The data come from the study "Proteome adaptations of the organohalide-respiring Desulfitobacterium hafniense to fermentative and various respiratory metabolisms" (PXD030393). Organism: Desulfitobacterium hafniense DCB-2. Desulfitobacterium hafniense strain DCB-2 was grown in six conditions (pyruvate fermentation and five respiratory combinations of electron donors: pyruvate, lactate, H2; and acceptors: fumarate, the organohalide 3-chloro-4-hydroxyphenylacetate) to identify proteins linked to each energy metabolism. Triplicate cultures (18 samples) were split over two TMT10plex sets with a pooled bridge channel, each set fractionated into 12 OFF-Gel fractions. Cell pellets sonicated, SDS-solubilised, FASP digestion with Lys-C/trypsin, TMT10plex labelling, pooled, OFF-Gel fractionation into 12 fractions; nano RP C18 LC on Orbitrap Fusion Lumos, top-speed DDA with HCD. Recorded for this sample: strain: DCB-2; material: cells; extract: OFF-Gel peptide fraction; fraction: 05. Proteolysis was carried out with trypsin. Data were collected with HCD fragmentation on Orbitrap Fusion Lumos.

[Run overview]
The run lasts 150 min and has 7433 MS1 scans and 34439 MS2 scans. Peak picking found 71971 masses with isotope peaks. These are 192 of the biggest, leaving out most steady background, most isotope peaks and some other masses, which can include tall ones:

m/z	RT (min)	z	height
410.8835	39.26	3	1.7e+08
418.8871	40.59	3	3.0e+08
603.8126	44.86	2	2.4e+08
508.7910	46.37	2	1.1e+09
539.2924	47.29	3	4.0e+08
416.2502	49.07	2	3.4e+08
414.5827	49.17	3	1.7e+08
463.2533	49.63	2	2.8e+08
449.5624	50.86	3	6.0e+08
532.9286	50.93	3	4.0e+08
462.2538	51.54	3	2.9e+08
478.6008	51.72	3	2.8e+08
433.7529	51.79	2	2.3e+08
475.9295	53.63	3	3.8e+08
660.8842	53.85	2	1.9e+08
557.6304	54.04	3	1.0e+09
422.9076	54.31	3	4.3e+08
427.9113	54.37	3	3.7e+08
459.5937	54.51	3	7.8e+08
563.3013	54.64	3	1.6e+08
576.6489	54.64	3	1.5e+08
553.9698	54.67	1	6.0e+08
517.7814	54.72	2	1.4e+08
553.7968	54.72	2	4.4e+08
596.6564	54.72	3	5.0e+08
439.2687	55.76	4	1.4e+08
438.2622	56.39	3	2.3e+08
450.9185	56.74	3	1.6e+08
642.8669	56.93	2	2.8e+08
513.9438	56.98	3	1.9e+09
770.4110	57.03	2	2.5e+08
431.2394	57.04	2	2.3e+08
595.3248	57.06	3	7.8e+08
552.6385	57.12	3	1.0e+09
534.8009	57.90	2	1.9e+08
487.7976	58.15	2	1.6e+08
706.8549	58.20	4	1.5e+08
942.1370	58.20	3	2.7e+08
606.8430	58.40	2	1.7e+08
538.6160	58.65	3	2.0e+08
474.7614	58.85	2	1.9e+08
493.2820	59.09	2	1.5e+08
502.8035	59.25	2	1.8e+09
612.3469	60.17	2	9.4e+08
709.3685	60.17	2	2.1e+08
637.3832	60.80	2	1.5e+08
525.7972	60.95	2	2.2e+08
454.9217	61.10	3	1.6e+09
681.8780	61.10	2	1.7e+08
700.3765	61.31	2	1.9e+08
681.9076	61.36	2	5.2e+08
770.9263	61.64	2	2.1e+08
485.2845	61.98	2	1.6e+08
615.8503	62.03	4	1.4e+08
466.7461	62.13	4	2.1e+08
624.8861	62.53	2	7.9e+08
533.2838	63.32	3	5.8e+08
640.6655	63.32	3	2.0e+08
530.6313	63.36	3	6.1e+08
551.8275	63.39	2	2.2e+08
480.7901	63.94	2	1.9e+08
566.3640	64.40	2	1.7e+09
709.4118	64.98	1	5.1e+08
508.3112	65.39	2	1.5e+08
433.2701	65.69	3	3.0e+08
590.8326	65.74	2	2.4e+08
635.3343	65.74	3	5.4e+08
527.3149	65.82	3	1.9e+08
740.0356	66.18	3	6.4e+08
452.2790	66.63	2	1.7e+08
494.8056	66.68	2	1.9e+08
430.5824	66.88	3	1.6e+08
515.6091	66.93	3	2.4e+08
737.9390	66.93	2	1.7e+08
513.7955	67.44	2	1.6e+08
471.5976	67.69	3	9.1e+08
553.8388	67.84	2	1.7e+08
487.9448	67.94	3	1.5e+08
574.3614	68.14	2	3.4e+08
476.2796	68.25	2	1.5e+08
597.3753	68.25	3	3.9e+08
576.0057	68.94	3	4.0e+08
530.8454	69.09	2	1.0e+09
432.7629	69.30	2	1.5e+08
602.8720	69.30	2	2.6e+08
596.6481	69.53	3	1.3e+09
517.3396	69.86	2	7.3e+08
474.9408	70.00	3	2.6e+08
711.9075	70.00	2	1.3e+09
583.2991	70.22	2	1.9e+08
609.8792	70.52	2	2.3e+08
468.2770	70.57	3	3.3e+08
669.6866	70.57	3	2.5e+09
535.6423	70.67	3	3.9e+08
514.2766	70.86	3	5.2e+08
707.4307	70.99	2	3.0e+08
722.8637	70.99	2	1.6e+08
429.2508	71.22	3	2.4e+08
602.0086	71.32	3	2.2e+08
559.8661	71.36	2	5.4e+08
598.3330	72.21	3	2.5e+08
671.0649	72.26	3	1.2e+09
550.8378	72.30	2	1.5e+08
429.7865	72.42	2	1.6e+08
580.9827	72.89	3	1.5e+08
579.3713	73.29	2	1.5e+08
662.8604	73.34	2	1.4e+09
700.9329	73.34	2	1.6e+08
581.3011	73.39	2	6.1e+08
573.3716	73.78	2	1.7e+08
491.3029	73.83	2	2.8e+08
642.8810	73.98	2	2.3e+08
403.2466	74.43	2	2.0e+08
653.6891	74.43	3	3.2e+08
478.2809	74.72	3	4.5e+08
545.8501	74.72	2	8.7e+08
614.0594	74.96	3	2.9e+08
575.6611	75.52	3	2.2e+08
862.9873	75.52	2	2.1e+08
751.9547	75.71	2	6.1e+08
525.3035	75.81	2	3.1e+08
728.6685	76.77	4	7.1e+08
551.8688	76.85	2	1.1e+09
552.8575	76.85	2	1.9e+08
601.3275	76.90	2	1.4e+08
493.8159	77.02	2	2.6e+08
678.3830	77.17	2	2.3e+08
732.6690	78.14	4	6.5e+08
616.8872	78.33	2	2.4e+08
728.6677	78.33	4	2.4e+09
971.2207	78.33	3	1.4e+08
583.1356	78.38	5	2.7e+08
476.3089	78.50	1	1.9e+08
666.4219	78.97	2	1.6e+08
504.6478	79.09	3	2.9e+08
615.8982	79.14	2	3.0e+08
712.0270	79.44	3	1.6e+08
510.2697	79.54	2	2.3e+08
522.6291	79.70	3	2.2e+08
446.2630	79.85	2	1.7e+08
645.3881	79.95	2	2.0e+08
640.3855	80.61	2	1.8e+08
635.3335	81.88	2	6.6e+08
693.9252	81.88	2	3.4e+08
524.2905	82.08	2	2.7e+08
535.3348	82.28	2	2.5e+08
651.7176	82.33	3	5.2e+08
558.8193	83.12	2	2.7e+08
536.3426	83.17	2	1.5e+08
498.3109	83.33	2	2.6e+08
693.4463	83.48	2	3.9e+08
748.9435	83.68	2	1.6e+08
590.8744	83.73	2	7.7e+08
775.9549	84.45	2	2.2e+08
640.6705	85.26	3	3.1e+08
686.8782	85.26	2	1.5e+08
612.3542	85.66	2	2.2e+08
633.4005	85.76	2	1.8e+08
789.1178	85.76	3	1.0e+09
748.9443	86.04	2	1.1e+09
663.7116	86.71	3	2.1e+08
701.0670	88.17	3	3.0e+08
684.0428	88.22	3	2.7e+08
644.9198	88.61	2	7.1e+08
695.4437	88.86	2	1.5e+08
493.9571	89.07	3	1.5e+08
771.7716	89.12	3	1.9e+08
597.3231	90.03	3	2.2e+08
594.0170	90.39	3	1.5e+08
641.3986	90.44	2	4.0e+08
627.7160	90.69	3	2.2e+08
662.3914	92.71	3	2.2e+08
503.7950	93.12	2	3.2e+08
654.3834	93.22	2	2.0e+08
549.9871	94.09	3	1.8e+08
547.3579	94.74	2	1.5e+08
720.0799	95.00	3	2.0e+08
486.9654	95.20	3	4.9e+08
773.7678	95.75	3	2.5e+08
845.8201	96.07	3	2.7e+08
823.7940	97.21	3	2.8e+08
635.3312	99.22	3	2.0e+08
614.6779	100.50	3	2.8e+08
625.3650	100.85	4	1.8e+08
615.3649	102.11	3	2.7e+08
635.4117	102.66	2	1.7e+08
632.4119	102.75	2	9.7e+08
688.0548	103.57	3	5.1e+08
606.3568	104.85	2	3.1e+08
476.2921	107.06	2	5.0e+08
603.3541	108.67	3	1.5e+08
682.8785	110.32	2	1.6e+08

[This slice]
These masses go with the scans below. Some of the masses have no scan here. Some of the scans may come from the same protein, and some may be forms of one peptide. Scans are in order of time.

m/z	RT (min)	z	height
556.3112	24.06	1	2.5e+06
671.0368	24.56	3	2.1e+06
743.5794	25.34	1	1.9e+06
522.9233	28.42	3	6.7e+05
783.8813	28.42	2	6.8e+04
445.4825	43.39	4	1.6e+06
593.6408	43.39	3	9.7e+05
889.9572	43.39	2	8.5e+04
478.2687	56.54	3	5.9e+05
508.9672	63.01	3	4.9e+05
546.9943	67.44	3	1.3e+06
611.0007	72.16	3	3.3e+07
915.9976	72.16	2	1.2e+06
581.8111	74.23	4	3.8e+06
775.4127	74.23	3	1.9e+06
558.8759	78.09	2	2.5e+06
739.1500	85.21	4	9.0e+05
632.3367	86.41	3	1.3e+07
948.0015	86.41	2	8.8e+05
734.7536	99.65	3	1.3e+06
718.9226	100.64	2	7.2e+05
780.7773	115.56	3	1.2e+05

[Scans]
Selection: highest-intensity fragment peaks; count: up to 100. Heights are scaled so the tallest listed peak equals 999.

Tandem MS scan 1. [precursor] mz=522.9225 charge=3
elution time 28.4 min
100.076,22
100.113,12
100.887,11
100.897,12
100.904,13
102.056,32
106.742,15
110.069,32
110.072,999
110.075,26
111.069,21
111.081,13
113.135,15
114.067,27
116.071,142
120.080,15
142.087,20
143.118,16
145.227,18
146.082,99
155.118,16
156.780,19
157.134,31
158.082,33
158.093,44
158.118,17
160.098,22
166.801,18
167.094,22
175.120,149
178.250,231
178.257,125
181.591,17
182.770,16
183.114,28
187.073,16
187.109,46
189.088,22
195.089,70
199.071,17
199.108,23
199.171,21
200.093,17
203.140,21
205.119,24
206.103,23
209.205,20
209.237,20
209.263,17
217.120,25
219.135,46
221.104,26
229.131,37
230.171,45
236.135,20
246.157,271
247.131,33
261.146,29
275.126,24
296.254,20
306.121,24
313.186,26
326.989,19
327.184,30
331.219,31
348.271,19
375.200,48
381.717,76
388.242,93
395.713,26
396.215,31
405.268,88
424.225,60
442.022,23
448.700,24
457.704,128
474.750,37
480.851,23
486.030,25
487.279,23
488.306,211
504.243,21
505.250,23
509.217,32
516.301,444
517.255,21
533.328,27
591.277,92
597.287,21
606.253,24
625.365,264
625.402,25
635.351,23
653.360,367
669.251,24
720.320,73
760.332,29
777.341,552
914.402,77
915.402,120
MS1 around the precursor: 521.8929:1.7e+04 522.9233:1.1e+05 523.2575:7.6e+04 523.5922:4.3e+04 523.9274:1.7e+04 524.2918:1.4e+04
Peak annotations:
175.120: y1 +R
246.157: y2 +A
375.200: y3 +E
504.243: y4 +E
591.277: y5 +S
720.320: y6 +E
777.341: y7 +G
914.402: y8 +H
457.704: y8^2
331.219: b1 +[TMT6plex]-T
388.242: b2 +G
516.301: b3 +Q
653.360: b4 +H
327.184: b4^2
395.713: b5^2 +H
424.225: b6^2 +G
158.093: y1-17
229.131: y2-17
448.700: y8-18^2
635.351: b4-18
488.306: a3
625.365: a4
167.094: int HG-28
187.073: int GE
195.089: int HG
247.131: int HH-28
275.126: int HH
102.056: immonium E
110.072: immonium H
230.171: whole tag
Possible peptides:
* [TMT6plex]-TGQHHGESEEAR	firm
Source protein: Anaerobic ribonucleoside-triphosphate reductase (Dhaf_0351, B8G1P5)

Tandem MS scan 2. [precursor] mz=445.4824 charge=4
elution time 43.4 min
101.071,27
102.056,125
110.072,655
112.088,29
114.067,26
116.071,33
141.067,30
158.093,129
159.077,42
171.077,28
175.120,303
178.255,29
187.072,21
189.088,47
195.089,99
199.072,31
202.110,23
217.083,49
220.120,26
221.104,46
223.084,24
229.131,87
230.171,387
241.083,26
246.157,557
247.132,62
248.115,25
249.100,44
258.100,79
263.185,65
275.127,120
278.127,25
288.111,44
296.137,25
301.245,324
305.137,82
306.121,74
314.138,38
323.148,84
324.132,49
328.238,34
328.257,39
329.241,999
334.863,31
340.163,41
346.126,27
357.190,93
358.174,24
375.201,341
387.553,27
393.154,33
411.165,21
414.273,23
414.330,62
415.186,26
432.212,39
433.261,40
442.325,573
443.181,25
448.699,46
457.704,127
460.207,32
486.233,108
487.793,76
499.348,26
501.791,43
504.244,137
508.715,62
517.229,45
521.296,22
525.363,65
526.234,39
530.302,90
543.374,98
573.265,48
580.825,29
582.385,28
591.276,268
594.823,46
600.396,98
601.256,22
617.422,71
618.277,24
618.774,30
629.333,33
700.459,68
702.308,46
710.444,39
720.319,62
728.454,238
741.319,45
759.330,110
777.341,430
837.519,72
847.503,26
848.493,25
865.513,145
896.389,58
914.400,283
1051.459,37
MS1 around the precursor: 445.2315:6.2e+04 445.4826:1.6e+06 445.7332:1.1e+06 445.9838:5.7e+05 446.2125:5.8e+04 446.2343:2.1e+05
Compared with scan 1, this peptide measures about 212.15 Da heavier. The peaks in common include that scan's y2, y3, y4, y5, y6, y7, y8 and y8^2. Moved by the same mass, divided by the ion's charge: scan 1's b1 to 543.374 (b3 here), b2 to 600.396 (b4 here), b3 to 728.454 (b5 here), b4 to 865.513 (b6 here), b4^2 to 433.261 (b6^2 here).
Peak annotations:
175.120: y1 +R
246.157: y2 +A
375.201: y3 +E
504.244: y4 +E
591.276: y5 +S
720.319: y6 +E
777.341: y7 +G
914.400: y8 +H
457.704: y8^2
1051.459: y9 +H
526.234: y9^2
618.774: y11^2 +GQ
329.241: b1 +[TMT6plex]-V
442.325: b2 +L
543.374: b3 +T
600.396: b4 +G
728.454: b5 +Q
865.513: b6 +H
433.261: b6^2
501.791: b7^2 +H
334.863: b7^3
530.302: b8^2 +G
594.823: b9^2 +E
158.093: y1-17
229.131: y2-17
357.190: y3-18
358.174: y3-17
486.233: y4-18
573.265: y5-18
702.308: y6-18
759.330: y7-18
896.389: y8-18
448.699: y8-18^2
517.229: y9-18^2
525.363: b3-18
582.385: b4-18
710.444: b5-18
847.503: b6-18
848.493: b6-17
521.296: b8-18^2
629.333: b10-18^2
301.245: a1
414.330: a2
700.459: a5
837.519: a6
141.067: int TG-18
159.077: int TG
187.072: int GE
189.088: int ES-28
195.089: int HG
199.072: int ES-18
217.083: int ES
247.132: int HH-28
275.127: int HH
306.121: int HGE-18
323.148: int GQH
324.132: int HGE
346.126: int ESE
411.165: int HGES
460.207: int GQHH
101.071: immonium Q
102.056: immonium E
110.072: immonium H
112.088: immonium R-17
230.171: whole tag
Possible peptides:
* [TMT6plex]-VLTGQHHGESEEAR	firm
Source protein: Anaerobic ribonucleoside-triphosphate reductase (Dhaf_0351, B8G1P5)

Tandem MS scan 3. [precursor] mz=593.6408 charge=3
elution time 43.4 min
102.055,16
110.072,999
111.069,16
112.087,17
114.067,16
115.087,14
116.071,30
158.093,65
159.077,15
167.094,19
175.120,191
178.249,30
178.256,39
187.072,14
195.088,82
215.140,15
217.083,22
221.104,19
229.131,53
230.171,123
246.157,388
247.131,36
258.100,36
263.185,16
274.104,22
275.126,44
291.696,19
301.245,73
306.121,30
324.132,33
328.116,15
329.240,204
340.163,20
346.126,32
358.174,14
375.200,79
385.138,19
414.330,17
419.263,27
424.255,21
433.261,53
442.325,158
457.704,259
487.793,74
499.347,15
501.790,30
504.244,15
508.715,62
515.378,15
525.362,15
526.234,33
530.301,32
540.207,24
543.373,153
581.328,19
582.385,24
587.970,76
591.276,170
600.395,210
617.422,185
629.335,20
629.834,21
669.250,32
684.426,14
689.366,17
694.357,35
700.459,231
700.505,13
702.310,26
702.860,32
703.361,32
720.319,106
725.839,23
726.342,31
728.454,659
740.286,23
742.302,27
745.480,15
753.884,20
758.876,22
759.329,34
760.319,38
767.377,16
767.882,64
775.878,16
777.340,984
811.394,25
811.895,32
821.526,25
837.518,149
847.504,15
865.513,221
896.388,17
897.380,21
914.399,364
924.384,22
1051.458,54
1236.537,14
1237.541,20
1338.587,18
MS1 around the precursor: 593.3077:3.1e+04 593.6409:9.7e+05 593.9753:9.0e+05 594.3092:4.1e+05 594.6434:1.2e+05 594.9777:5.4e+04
The same neutral mass as scan 2, in a different charge state and at about the same time. Shared peaks include that scan's y4, y5, y6, y7, y8, y8^2, y9 and y9^2.
Peak annotations:
175.120: y1 +R
246.157: y2 +A
375.200: y3 +E
504.244: y4 +E
591.276: y5 +S
720.319: y6 +E
777.340: y7 +G
914.399: y8 +H
457.704: y8^2
1051.458: y9 +H
526.234: y9^2
1236.537: y11 +GQ
725.839: y13^2 +LT
329.240: b1 +[TMT6plex]-V
442.325: b2 +L
543.373: b3 +T
600.395: b4 +G
728.454: b5 +Q
865.513: b6 +H
433.261: b6^2
501.790: b7^2 +H
530.301: b8^2 +G
702.860: b11^2 +ESE
767.377: b12^2 +E
158.093: y1-17
229.131: y2-17
358.174: y3-17
702.310: y6-18
759.329: y7-18
760.319: y7-17
896.388: y8-18
897.380: y8-17
525.362: b3-18
582.385: b4-18
847.504: b6-18
424.255: b6-18^2
629.335: b10-18^2
758.876: b12-17^2
301.245: a1
414.330: a2
515.378: a3
700.459: a5
837.518: a6
587.970: precursor-17^3
159.077: int TG
167.094: int HG-28
187.072: int GE
195.088: int HG
215.140: int LT
217.083: int ES
247.131: int HH-28
274.104: int GES
275.126: int HH
306.121: int HGE-18
324.132: int HGE
328.116: int ESE-18
346.126: int ESE
102.055: immonium E
110.072: immonium H
112.087: immonium R-17
230.171: whole tag
629.834: b10-18^2 M+1
703.361: b11^2 M+1
726.342: y13^2 M+1
1237.541: y11 M+1
Possible peptides:
* [TMT6plex]-VLTGQHHGESEEAR	firm
Source protein: Anaerobic ribonucleoside-triphosphate reductase (Dhaf_0351, B8G1P5)

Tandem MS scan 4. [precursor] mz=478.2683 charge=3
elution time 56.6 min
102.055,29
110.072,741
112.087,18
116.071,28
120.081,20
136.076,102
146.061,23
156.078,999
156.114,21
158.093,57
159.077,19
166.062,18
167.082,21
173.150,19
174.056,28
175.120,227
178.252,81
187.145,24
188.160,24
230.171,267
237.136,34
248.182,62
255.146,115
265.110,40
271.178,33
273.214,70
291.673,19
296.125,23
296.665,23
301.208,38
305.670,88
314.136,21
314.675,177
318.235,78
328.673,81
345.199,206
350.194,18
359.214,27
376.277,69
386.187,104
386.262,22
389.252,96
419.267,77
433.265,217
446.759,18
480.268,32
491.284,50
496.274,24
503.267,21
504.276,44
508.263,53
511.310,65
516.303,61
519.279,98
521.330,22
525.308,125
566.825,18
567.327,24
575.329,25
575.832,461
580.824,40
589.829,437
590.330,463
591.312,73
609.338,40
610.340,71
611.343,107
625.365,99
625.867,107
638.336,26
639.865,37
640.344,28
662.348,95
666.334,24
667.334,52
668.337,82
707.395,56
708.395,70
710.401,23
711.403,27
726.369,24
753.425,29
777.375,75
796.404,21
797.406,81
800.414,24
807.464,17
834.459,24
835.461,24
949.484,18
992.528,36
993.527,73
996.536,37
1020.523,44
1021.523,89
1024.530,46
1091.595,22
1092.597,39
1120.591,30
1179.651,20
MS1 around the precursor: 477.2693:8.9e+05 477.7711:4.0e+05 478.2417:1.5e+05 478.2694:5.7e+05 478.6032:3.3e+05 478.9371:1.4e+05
Peak annotations:
156.078: y1 +H
255.146: y2 +V
345.199: b1 +[TMT6plex]-D
508.263: b2 +Y
433.265: b3^2 +K[TMT6plex]
525.308: b5^2 +PS
589.829: b6^2 +E
237.136: y2-18
516.303: b5-18^2
580.824: b6-18^2
480.268: a2
296.125: int PSE-18
314.136: int PSE
102.055: immonium E
110.072: immonium H
136.076: immonium Y
230.171: whole tag
590.330: b6^2 M+1
Possible peptides:
* [TMT6plex]-DYK[TMT6plex]PSEVH	firm
Source protein: Transcriptional regulator, MarR family (Dhaf_2461, B8FU75)

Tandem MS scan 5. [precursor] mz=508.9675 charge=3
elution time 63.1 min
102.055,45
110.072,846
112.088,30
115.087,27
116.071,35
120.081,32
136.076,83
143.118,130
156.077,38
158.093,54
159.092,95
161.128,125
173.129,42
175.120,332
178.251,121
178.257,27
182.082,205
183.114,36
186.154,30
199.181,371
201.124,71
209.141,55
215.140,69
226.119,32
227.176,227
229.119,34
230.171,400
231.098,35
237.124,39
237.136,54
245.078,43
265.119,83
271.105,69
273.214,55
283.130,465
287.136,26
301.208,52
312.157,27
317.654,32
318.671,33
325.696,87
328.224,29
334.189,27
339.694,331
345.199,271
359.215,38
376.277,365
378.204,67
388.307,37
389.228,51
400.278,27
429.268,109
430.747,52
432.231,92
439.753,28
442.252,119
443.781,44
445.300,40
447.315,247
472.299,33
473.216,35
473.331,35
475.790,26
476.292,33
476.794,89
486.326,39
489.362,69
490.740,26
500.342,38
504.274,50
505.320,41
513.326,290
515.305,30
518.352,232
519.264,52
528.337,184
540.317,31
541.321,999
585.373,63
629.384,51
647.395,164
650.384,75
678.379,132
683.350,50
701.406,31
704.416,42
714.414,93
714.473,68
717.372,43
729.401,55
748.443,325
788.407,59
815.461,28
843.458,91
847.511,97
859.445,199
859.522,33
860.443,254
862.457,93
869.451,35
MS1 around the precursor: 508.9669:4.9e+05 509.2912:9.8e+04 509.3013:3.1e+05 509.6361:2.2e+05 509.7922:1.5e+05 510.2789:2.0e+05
Peak annotations:
376.277: y1 +K[TMT6plex]
447.315: y2 +A
518.352: y3 +A
647.395: y4 +E
748.443: y5 +T
847.511: y6 +V
345.199: b1 +[TMT6plex]-N[Deamidated]
442.252: b2 +P
541.321: b3 +V
678.379: b4 +H
339.694: b4^2
389.228: b5^2 +V
439.753: b6^2 +T
504.274: b7^2 +E
500.342: y3-18
629.384: y4-18
430.747: b6-18^2
513.326: a3
650.384: a4
173.129: int VT-28
183.114: int VT-18
201.124: int VT
209.141: int VH-28
231.098: int TE
237.136: int VH
334.189: int PVH
102.055: immonium E
110.072: immonium H
230.171: whole tag
Possible peptides:
* [TMT6plex]-N[Deamidated]PVHVTEAAK[TMT6plex]	firm
Source protein: Probable transaldolase (tal, B8FZ81)

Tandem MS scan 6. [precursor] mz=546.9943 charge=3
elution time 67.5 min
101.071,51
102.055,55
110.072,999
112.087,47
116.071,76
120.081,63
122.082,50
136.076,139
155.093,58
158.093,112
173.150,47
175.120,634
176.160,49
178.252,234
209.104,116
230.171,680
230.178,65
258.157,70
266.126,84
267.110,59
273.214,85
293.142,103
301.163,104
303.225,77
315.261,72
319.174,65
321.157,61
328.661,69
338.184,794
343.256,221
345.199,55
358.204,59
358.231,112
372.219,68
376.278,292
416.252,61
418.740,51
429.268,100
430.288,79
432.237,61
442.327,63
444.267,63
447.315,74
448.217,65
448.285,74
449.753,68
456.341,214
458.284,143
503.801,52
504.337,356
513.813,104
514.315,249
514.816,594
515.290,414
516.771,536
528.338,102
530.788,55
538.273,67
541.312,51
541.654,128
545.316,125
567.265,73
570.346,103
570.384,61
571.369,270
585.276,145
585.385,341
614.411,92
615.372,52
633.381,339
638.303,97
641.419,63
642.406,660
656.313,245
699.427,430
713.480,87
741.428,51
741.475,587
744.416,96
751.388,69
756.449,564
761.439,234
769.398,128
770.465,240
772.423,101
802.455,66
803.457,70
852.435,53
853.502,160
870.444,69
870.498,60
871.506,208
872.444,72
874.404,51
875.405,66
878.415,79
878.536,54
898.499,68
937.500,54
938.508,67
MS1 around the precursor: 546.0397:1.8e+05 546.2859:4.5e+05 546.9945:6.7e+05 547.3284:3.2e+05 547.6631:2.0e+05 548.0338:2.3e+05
Peak annotations:
376.278: y1 +K[TMT6plex]
447.315: y2 +A
504.337: y3 +G
633.381: y4 +E
761.439: y5 +Q
898.499: y6 +H
449.753: y6^2
343.256: b1 +[TMT6plex]-L
442.327: b2 +V
571.369: b3 +E
642.406: b4 +A
741.475: b5 +V
878.536: b6 +H
503.801: b7^2 +Q
430.288: y2-17
615.372: y4-18
744.416: y5-17
372.219: y5-18^2
315.261: a1
614.411: a4
713.480: a5
101.071: immonium Q
102.055: immonium E
110.072: immonium H
230.171: whole tag
Possible peptides:
* [TMT6plex]-LVEAVHQEGAK[TMT6plex]	firm
Source protein: NADH:flavin oxidoreductase/NADH oxidase (Dhaf_4536, B8FWN9)

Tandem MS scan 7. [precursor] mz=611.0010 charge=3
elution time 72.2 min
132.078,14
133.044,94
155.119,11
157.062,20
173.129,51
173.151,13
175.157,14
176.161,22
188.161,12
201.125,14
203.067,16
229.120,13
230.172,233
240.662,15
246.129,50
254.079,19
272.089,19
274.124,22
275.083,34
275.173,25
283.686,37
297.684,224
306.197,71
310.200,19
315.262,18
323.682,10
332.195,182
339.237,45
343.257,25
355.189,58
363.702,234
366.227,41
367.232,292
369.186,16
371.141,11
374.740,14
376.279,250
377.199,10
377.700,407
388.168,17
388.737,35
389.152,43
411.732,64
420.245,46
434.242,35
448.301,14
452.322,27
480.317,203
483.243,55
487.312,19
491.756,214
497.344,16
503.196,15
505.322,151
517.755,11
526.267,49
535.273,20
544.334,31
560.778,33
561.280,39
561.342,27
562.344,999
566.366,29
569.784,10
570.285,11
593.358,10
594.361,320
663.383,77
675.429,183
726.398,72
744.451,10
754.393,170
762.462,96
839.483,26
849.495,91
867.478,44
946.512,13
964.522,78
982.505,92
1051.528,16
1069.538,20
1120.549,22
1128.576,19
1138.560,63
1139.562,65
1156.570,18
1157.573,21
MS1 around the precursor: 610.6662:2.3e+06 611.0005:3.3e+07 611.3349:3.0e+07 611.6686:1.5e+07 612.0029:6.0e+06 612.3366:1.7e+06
Peak annotations:
376.279: y1 +K[TMT6plex]
505.322: y2 +E
562.344: y3 +G
675.429: y4 +I
762.462: y5 +S
849.495: y6 +S
964.522: y7 +D
367.232: b1 +[TMT6plex]-H
480.317: b2 +L
240.662: b2^2
594.361: b3 +N
297.684: b3^2
754.393: b4 +C[Carbamidomethyl]
377.700: b4^2
867.478: b5 +L
434.242: b5^2
982.505: b6 +D
491.756: b6^2
1069.538: b7 +S
535.273: b7^2
1156.570: b8 +S
487.312: y2-18
544.334: y3-18
744.451: y5-18
946.512: y7-18
369.186: b4-17^2
483.243: b6-17^2
1051.528: b7-18
526.267: b7-18^2
1138.560: b8-18
569.784: b8-18^2
339.237: a1
452.322: a2
566.366: a3
726.398: a4
839.483: a5
1128.576: a8
173.129: int SI-28
201.125: int SI
203.067: int DS
229.120: int LD
246.129: int C[Carbamidomethyl]L-28
274.124: int C[Carbamidomethyl]L
275.083: int NC[Carbamidomethyl]
388.168: int LNC[Carbamidomethyl]
389.152: int C[Carbamidomethyl]LD
503.196: int NC[Carbamidomethyl]LD
133.044: immonium C(cam)
230.172: whole tag
570.285: b8-18^2 M+1
1139.562: b8-18 M+1
1157.573: b8 M+1
Possible peptides:
* [TMT6plex]-HLNC[Carbamidomethyl]LDSSIGEK[TMT6plex]	firm
Source protein: Anaerobic ribonucleoside-triphosphate reductase (Dhaf_0351, B8G1P5)

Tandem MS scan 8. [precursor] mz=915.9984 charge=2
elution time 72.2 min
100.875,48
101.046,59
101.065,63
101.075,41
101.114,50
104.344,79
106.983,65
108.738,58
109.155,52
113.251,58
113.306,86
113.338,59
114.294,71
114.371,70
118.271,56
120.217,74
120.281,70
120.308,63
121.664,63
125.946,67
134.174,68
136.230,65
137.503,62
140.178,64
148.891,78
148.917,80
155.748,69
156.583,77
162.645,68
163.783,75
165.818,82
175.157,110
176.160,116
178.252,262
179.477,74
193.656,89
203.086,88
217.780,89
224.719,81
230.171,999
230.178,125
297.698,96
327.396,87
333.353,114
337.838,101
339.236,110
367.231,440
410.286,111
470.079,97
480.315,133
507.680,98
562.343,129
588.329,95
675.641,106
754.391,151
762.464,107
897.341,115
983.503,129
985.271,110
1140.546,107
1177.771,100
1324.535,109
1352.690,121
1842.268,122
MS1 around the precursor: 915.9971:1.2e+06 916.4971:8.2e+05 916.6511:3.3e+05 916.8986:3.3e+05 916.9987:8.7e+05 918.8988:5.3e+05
Same neutral mass as scan 7, in a different charge state and at about the same time. Recurring here: scan 7's b1, b2, b4, y3 and y5.
Peak annotations:
562.343: y3 +GEK[TMT6plex]
762.464: y5 +SI
367.231: b1 +[TMT6plex]-H
480.315: b2 +L
754.391: b4 +NC[Carbamidomethyl]
339.236: a1
230.171: whole tag
Possible peptides:
* [TMT6plex]-HLNC[Carbamidomethyl]LDSSIGEK[TMT6plex]	good
Source protein: Anaerobic ribonucleoside-triphosphate reductase (Dhaf_0351, B8G1P5)

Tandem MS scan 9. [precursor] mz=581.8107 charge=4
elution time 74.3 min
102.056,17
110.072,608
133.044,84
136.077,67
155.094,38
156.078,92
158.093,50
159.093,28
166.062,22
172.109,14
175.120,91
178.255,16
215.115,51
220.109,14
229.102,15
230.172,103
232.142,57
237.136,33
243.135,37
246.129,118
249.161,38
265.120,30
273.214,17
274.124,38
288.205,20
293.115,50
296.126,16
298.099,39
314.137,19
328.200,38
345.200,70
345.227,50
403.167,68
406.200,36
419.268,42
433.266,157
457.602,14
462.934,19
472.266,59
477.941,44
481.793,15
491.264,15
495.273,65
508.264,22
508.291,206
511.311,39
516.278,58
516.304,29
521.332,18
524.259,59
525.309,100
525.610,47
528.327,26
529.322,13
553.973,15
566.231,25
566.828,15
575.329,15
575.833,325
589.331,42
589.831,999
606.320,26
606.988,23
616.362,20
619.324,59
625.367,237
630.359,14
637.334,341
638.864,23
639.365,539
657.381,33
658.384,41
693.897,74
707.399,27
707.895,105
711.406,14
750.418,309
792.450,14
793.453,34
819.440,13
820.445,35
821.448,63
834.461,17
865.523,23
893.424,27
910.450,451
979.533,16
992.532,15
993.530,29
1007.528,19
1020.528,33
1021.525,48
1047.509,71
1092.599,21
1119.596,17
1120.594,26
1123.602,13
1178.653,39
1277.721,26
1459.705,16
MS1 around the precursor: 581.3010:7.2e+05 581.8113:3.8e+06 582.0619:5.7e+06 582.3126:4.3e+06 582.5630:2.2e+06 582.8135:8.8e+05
Relative to scan 4, the neutral mass is about 891.43 Da heavier. The peaks in common include scan 4's b1, b2, b3^2, b5^2 and b6^2. Shifted by that mass: scan 4's y1 to 1047.509 (y8 here).
Peak annotations:
175.120: y1 +R
232.142: y2 +G
345.227: y3 +I
508.291: y4 +Y
637.334: y5 +E
750.418: y6 +I
910.450: y7 +C[Carbamidomethyl]
1047.509: y8 +H
524.259: y8^2
1459.705: y12
345.200: b1 +[TMT6plex]-D
508.264: b2 +Y
865.523: b3 +K[TMT6plex]
433.266: b3^2
481.793: b4^2 +P
525.309: b5^2 +S
1178.653: b6 +E
589.831: b6^2
1277.721: b7 +V
639.365: b7^2
707.895: b8^2 +H
472.266: b8^3
525.610: b9^3 +C[Carbamidomethyl]
606.320: b11^3 +IE
158.093: y1-17
215.115: y2-17
328.200: y3-17
491.264: y4-17
619.324: y5-18
893.424: y7-17
516.304: b5-18^2
630.359: b7-18^2
237.136: int VH
243.135: int IE
246.129: int C[Carbamidomethyl]I-28
265.120: int EY-28
274.124: int C[Carbamidomethyl]I
293.115: int EY
296.126: int PSE-18
298.099: int HC[Carbamidomethyl]
314.137: int PSE
403.167: int C[Carbamidomethyl]IE
406.200: int IEY
521.332: int YK[TMT6plex]
566.231: int C[Carbamidomethyl]IEY
102.056: immonium E
110.072: immonium H
133.044: immonium C(cam)
136.077: immonium Y
230.172: whole tag
Possible peptides:
* [TMT6plex]-DYK[TMT6plex]PSEVHC[Carbamidomethyl]IEYIGR	firm
Source protein: Transcriptional regulator, MarR family (Dhaf_2461, B8FU75)

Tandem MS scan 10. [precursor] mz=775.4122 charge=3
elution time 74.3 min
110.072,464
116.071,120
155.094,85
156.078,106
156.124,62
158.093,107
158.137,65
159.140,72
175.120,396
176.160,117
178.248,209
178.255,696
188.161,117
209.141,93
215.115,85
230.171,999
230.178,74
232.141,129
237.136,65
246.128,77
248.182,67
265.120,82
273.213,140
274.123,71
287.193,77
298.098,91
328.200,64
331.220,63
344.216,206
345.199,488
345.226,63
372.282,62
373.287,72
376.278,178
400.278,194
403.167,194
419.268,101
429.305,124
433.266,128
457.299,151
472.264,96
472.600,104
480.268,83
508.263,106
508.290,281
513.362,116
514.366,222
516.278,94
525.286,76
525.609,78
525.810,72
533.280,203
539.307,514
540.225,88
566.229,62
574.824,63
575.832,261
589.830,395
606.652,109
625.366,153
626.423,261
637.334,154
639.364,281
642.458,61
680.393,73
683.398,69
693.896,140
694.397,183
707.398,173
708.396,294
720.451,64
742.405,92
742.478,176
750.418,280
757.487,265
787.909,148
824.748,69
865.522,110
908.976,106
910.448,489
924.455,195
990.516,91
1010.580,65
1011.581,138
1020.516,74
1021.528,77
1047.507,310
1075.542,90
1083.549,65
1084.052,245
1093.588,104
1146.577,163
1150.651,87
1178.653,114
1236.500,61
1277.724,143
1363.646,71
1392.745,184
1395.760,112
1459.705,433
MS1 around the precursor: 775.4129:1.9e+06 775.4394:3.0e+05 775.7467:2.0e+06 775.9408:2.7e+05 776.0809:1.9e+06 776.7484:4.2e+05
The same neutral mass as scan 9, at another charge and at about the same time. The peaks in common include scan 9's y2, y3, y4, y5, y6, y7, y8 and y12.
Peak annotations:
175.120: y1 +R
232.141: y2 +G
345.226: y3 +I
508.290: y4 +Y
637.334: y5 +E
750.418: y6 +I
910.448: y7 +C[Carbamidomethyl]
1047.507: y8 +H
1146.577: y9 +V
1459.705: y12 +PSE
345.199: b1 +[TMT6plex]-D
508.263: b2 +Y
865.522: b3 +K[TMT6plex]
433.266: b3^2
1178.653: b6 +PSE
589.830: b6^2
1277.724: b7 +V
639.364: b7^2
787.909: b9^2 +HC[Carbamidomethyl]
908.976: b11^2 +IE
158.093: y1-17
215.115: y2-17
328.200: y3-17
480.268: a2
1150.651: a6
403.167: int C[Carbamidomethyl]IE
540.225: int HC[Carbamidomethyl]IE
566.229: int C[Carbamidomethyl]IEY
110.072: immonium H
230.171: whole tag
Possible peptides:
* [TMT6plex]-DYK[TMT6plex]PSEVHC[Carbamidomethyl]IEYIGR	firm
Source protein: Transcriptional regulator, MarR family (Dhaf_2461, B8FU75)

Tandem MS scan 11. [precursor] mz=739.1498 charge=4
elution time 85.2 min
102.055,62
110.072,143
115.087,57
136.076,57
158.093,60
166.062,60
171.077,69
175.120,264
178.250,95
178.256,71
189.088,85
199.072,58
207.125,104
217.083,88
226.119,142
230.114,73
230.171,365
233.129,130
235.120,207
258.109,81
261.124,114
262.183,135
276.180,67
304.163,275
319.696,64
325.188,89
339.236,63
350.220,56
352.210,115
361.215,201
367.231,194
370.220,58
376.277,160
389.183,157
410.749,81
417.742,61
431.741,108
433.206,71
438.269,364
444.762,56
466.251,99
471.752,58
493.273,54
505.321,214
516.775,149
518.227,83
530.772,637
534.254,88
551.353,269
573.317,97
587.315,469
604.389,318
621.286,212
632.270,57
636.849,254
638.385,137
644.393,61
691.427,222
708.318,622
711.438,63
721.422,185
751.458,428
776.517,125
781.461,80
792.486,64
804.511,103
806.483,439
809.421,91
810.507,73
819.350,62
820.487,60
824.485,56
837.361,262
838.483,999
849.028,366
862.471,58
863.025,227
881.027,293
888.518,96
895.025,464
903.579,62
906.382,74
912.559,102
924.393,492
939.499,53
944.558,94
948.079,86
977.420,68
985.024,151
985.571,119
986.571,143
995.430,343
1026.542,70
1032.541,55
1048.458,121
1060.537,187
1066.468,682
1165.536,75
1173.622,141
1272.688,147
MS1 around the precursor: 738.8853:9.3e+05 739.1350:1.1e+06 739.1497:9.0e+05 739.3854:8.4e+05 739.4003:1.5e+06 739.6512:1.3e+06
Peak annotations:
175.120: y1 +R
304.163: y2 +E
433.206: y3 +E
534.254: y4 +T
621.286: y5 +S
708.318: y6 +S
837.361: y7 +Q[Deamidated]
924.393: y8 +S
995.430: y9 +A
1066.468: y10 +A
1165.536: y11 +V
985.024: y18^2
367.231: b1 +[TMT6plex]-H
438.269: b2 +A
551.353: b3 +I
276.180: b3^2
638.385: b4 +S
319.696: b4^2
370.220: b5^2 +T
493.273: b7^2 +VM[Oxidation]
781.461: b12^2
895.025: b14^2 +NL
944.558: b15^2 +V
158.093: y1-17
819.350: y7-18
906.382: y8-18
977.420: y9-18
1048.458: y10-18
721.422: b5-18
361.215: b5-18^2
820.487: b6-18
410.749: b6-18^2
339.236: a1
171.077: int ST-18
189.088: int ST
199.072: int SQ[Deamidated]-18
217.083: int SQ[Deamidated]
230.114: int AAS
325.188: int PIN
691.427: int PLRPIN
102.055: immonium E
110.072: immonium H
230.171: whole tag
Possible peptides:
* [TMT6plex]-HAISTVM[Oxidation]PLRPINLVAASQ[Deamidated]SSTEER	firm
Source protein: RNA-binding protein Hfq (hfq, B8FWE3)

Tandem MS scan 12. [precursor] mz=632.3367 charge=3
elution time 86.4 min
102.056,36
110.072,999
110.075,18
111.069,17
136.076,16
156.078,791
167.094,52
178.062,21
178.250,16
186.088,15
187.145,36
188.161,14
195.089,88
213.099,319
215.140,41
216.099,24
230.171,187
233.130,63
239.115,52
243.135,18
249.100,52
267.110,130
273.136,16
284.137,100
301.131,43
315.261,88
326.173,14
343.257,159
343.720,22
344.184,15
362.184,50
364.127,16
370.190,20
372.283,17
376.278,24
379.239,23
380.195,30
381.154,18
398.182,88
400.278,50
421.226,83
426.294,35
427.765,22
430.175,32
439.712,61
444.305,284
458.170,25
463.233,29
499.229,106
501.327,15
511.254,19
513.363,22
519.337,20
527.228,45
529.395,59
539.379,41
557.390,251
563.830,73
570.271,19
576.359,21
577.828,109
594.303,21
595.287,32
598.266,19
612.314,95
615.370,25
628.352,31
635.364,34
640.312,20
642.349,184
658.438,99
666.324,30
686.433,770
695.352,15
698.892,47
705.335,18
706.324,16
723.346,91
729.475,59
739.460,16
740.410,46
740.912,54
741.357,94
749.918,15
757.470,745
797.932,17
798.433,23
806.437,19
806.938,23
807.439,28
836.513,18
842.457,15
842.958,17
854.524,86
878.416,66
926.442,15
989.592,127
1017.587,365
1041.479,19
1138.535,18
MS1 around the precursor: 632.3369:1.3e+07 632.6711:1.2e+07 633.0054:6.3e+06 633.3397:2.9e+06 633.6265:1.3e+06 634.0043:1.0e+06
Peak annotations:
156.078: y1 +H
213.099: y2 +G
284.137: y3 +A
398.182: y4 +N
499.229: y5 +T
612.314: y6 +L
741.357: y7 +E
878.416: y8 +H
439.712: y8^2
1041.479: y9 +Y
1138.535: y10 +P
343.257: b1 +[TMT6plex]-I
444.305: b2 +T
557.390: b3 +I
686.433: b4 +E
757.470: b5 +A
854.524: b6 +P
1017.587: b7 +Y
577.828: b8^2 +H
642.349: b9^2 +E
698.892: b10^2 +L
806.437: b12^2 +TN
195.089: y2-18
381.154: y4-17
594.303: y6-18
595.287: y6-17
723.346: y7-18
426.294: b2-18
539.379: b3-18
739.460: b5-18
836.513: b6-18
740.410: b11-18^2
797.932: b12-17^2
315.261: a1
529.395: a3
658.438: a4
729.475: a5
989.592: a7
186.088: int NA
187.145: int TI-28
215.140: int TI
216.099: int TN
239.115: int HE-28
243.135: int IE
249.100: int HE-18
267.110: int HE
273.136: int YH-28
301.131: int YH
326.173: int TIE-18
344.184: int TIE
362.184: int HEL-18
380.195: int HEL
430.175: int YHE
527.228: int PYHE
640.312: int PYHEL
102.056: immonium E
110.072: immonium H
136.076: immonium Y
230.171: whole tag
740.912: b11-18^2 M+1
798.433: b12-17^2 M+1
806.938: b12^2 M+1
807.439: b12^2 M+2
Possible peptides:
* [TMT6plex]-ITIEAPYHELTNAGH	firm
Source protein: Anaerobic ribonucleoside-triphosphate reductase (Dhaf_0351, B8G1P5)

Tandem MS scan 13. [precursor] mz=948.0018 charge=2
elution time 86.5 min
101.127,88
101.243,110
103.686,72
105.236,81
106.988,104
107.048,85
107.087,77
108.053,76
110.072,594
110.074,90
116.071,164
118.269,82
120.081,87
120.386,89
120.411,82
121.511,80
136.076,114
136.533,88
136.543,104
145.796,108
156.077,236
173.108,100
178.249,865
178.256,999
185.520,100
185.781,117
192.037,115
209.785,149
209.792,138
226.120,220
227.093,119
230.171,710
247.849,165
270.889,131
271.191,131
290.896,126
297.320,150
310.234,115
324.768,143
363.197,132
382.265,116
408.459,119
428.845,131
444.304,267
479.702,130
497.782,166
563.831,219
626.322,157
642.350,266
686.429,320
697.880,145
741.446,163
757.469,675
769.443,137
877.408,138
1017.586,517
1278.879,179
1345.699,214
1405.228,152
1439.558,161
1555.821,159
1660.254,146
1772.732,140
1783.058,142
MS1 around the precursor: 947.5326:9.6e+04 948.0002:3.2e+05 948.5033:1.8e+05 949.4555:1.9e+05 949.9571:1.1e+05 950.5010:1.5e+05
Same neutral mass as scan 12, at another charge and at about the same time. The peaks in common include that scan's b2, b4, b5, b7, b9^2 and y1.
Peak annotations:
156.077: y1 +H
444.304: b2 +[TMT6plex]-IT
686.429: b4 +IE
757.469: b5 +A
1017.586: b7 +PY
642.350: b9^2 +HE
110.072: immonium H
136.076: immonium Y
230.171: whole tag
Possible peptides:
* [TMT6plex]-ITIEAPYHELTNAGH	fair
Source protein: Anaerobic ribonucleoside-triphosphate reductase (Dhaf_0351, B8G1P5), if the peptide is right

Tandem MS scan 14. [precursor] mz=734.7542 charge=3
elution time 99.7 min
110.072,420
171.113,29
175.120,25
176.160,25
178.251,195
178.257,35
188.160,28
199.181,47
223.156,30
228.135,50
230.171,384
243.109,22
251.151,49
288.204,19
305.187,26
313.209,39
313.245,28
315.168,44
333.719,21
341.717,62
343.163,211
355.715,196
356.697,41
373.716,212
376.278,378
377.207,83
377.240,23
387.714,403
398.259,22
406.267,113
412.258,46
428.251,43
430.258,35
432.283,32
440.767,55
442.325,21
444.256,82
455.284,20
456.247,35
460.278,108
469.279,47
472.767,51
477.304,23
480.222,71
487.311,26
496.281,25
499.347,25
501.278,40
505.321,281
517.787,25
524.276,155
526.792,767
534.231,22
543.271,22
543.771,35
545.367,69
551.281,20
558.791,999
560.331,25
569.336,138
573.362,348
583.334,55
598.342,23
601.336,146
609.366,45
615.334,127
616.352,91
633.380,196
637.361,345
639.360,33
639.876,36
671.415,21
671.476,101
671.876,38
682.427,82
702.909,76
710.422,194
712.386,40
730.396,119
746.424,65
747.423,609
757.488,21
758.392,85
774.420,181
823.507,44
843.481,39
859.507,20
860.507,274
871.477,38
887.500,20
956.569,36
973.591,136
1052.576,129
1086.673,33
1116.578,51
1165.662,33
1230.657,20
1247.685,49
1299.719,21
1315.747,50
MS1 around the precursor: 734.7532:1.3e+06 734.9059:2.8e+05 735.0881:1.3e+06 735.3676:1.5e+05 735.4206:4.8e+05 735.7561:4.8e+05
Peak annotations:
376.278: y1 +K[TMT6plex]
505.321: y2 +E
633.380: y3 +Q
747.423: y4 +N
860.507: y5 +I
973.591: y6 +L
1086.673: y7 +I
1315.747: y10 +GGD
560.331: y13^3 +LHL
377.207: b1 +[TMT6plex]-M[Oxidation]
524.276: b2 +F
637.361: b3 +L
774.420: b4 +H
387.714: b4^2
887.500: b5 +L
444.256: b5^2
472.767: b6^2 +G
501.278: b7^2 +G
1116.578: b8 +D
558.791: b8^2
615.334: b9^2 +I
671.876: b10^2 +L
487.311: y2-18
616.352: y3-17
730.396: y4-17
843.481: y5-17
956.569: y6-17
460.278: b2-64
573.362: b3-64
710.422: b4-64
823.507: b5-64
1052.576: b8-64
1165.662: b9-64
496.281: a2
609.366: a3
746.424: a4
859.507: a5
171.113: int LG
223.156: int LH-28
228.135: int IN
243.109: int NQ
251.151: int LH
343.163: int LGGD
469.279: int LINQ
110.072: immonium H
230.171: whole tag
Possible peptides:
* [TMT6plex]-M[Oxidation]FLHLGGDILINQEK[TMT6plex]	firm
Source protein: DUF370 domain-containing protein (Dhaf_0004, B8FXW9)

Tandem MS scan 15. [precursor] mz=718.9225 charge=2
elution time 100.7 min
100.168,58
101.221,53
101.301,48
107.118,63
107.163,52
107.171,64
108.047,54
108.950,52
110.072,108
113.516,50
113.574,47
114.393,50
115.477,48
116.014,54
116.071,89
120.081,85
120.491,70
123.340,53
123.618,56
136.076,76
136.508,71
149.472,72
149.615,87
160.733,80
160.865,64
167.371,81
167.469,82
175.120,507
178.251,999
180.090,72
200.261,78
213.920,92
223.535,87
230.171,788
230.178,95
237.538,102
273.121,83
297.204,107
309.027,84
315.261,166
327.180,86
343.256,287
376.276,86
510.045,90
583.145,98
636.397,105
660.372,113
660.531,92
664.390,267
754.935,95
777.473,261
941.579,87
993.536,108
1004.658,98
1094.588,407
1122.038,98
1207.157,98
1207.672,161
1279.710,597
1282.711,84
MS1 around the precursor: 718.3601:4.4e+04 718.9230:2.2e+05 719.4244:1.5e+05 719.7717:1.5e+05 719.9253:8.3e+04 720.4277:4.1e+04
Peak annotations:
175.120: y1 +R
660.372: y6
993.536: y9 +GYL
1094.588: y10 +T
343.256: b1 +[TMT6plex]-I
664.390: b4 +TGY
777.473: b5 +L
273.121: y2-17
315.261: a1
636.397: a4
136.076: immonium Y
230.171: whole tag
Possible peptides:
* [TMT6plex]-ITGYLVGTLDR	firm
Source protein: Anaerobic ribonucleoside-triphosphate reductase (Dhaf_0351, B8G1P5)

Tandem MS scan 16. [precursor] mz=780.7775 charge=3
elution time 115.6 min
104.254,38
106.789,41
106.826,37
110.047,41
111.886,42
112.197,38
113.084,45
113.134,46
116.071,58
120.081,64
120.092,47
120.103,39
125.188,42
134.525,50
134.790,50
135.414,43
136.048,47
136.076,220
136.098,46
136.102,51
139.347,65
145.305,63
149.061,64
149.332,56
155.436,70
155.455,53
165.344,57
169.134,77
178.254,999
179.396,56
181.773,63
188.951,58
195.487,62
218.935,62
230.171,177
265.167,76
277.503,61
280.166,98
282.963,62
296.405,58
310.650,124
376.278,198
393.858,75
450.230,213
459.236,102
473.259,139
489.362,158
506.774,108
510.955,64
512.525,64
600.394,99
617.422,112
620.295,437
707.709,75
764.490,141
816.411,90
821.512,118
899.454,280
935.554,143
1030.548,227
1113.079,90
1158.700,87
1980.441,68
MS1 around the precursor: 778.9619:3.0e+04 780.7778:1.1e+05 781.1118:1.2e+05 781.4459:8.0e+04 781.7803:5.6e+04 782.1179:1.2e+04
Peak annotations:
376.278: y1 +K[TMT6plex]
489.362: y2 +L
617.422: y3 +Q
764.490: y4 +F
821.512: y5 +G
935.554: y6 +N
473.259: b2 +[TMT6plex]-EN
620.295: b3 +M[Oxidation]
816.411: b5 +PV
1030.548: b7 +TI
600.394: y3-17
899.454: b6-18
120.081: immonium F
136.076: immonium Y
230.171: whole tag
Possible peptides:
* [TMT6plex]-ENM[Oxidation]PVTIYLVNGFQLK[TMT6plex]	firm
Source protein: RNA-binding protein Hfq (hfq, B8FWE3)

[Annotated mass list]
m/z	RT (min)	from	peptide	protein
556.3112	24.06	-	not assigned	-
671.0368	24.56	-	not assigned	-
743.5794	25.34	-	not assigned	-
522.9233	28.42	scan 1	[TMT6plex]-TGQHHGESEEAR	Anaerobic ribonucleoside-triphosphate reductase (B8G1P5)
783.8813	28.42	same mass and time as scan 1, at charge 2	[TMT6plex]-TGQHHGESEEAR	Anaerobic ribonucleoside-triphosphate reductase (B8G1P5)
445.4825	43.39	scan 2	[TMT6plex]-VLTGQHHGESEEAR	Anaerobic ribonucleoside-triphosphate reductase (B8G1P5)
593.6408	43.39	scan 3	[TMT6plex]-VLTGQHHGESEEAR	Anaerobic ribonucleoside-triphosphate reductase (B8G1P5)
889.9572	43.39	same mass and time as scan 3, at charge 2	[TMT6plex]-VLTGQHHGESEEAR	Anaerobic ribonucleoside-triphosphate reductase (B8G1P5)
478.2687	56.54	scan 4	[TMT6plex]-DYK[TMT6plex]PSEVH	Transcriptional regulator, MarR family (B8FU75)
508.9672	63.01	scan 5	[TMT6plex]-N[Deamidated]PVHVTEAAK[TMT6plex]	tal
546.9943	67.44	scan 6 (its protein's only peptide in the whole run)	[TMT6plex]-LVEAVHQEGAK[TMT6plex]	NADH:flavin oxidoreductase/NADH oxidase (B8FWN9) (rests on one peptide)
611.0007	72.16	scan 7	[TMT6plex]-HLNC[Carbamidomethyl]LDSSIGEK[TMT6plex]	Anaerobic ribonucleoside-triphosphate reductase (B8G1P5)
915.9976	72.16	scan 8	[TMT6plex]-HLNC[Carbamidomethyl]LDSSIGEK[TMT6plex]	Anaerobic ribonucleoside-triphosphate reductase (B8G1P5)
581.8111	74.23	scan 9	[TMT6plex]-DYK[TMT6plex]PSEVHC[Carbamidomethyl]IEYIGR	Transcriptional regulator, MarR family (B8FU75)
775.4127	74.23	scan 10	[TMT6plex]-DYK[TMT6plex]PSEVHC[Carbamidomethyl]IEYIGR	Transcriptional regulator, MarR family (B8FU75)
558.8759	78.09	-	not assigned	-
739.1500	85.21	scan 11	[TMT6plex]-HAISTVM[Oxidation]PLRPINLVAASQ[Deamidated]SSTEER	hfq
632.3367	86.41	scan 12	[TMT6plex]-ITIEAPYHELTNAGH	Anaerobic ribonucleoside-triphosphate reductase (B8G1P5)
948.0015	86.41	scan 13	[TMT6plex]-ITIEAPYHELTNAGH (uncertain)	Anaerobic ribonucleoside-triphosphate reductase (B8G1P5), if the peptide is right
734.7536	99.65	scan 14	[TMT6plex]-M[Oxidation]FLHLGGDILINQEK[TMT6plex]	DUF370 domain-containing protein (B8FXW9)
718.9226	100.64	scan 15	[TMT6plex]-ITGYLVGTLDR	Anaerobic ribonucleoside-triphosphate reductase (B8G1P5)
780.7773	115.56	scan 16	[TMT6plex]-ENM[Oxidation]PVTIYLVNGFQLK[TMT6plex]	hfq

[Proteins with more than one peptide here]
- Scans 1, 2, 3, 7, 8, 12 and 15: 5 peptides of Anaerobic ribonucleoside-triphosphate reductase (Dhaf_0351, B8G1P5). These scans cover residues 574-587, 664-678, 750-760 and 775-786 of its 789 residues. Scan 13 may belong here too.
- Scans 4, 9 and 10: 2 peptides of Transcriptional regulator, MarR family (Dhaf_2461, B8FU75). These scans cover residues 32-46 of its 157 residues.
- Scans 11 and 16: 2 peptides of RNA-binding protein Hfq (hfq, B8FWE3). These scans cover residues 19-34 and 59-83 of its 83 residues.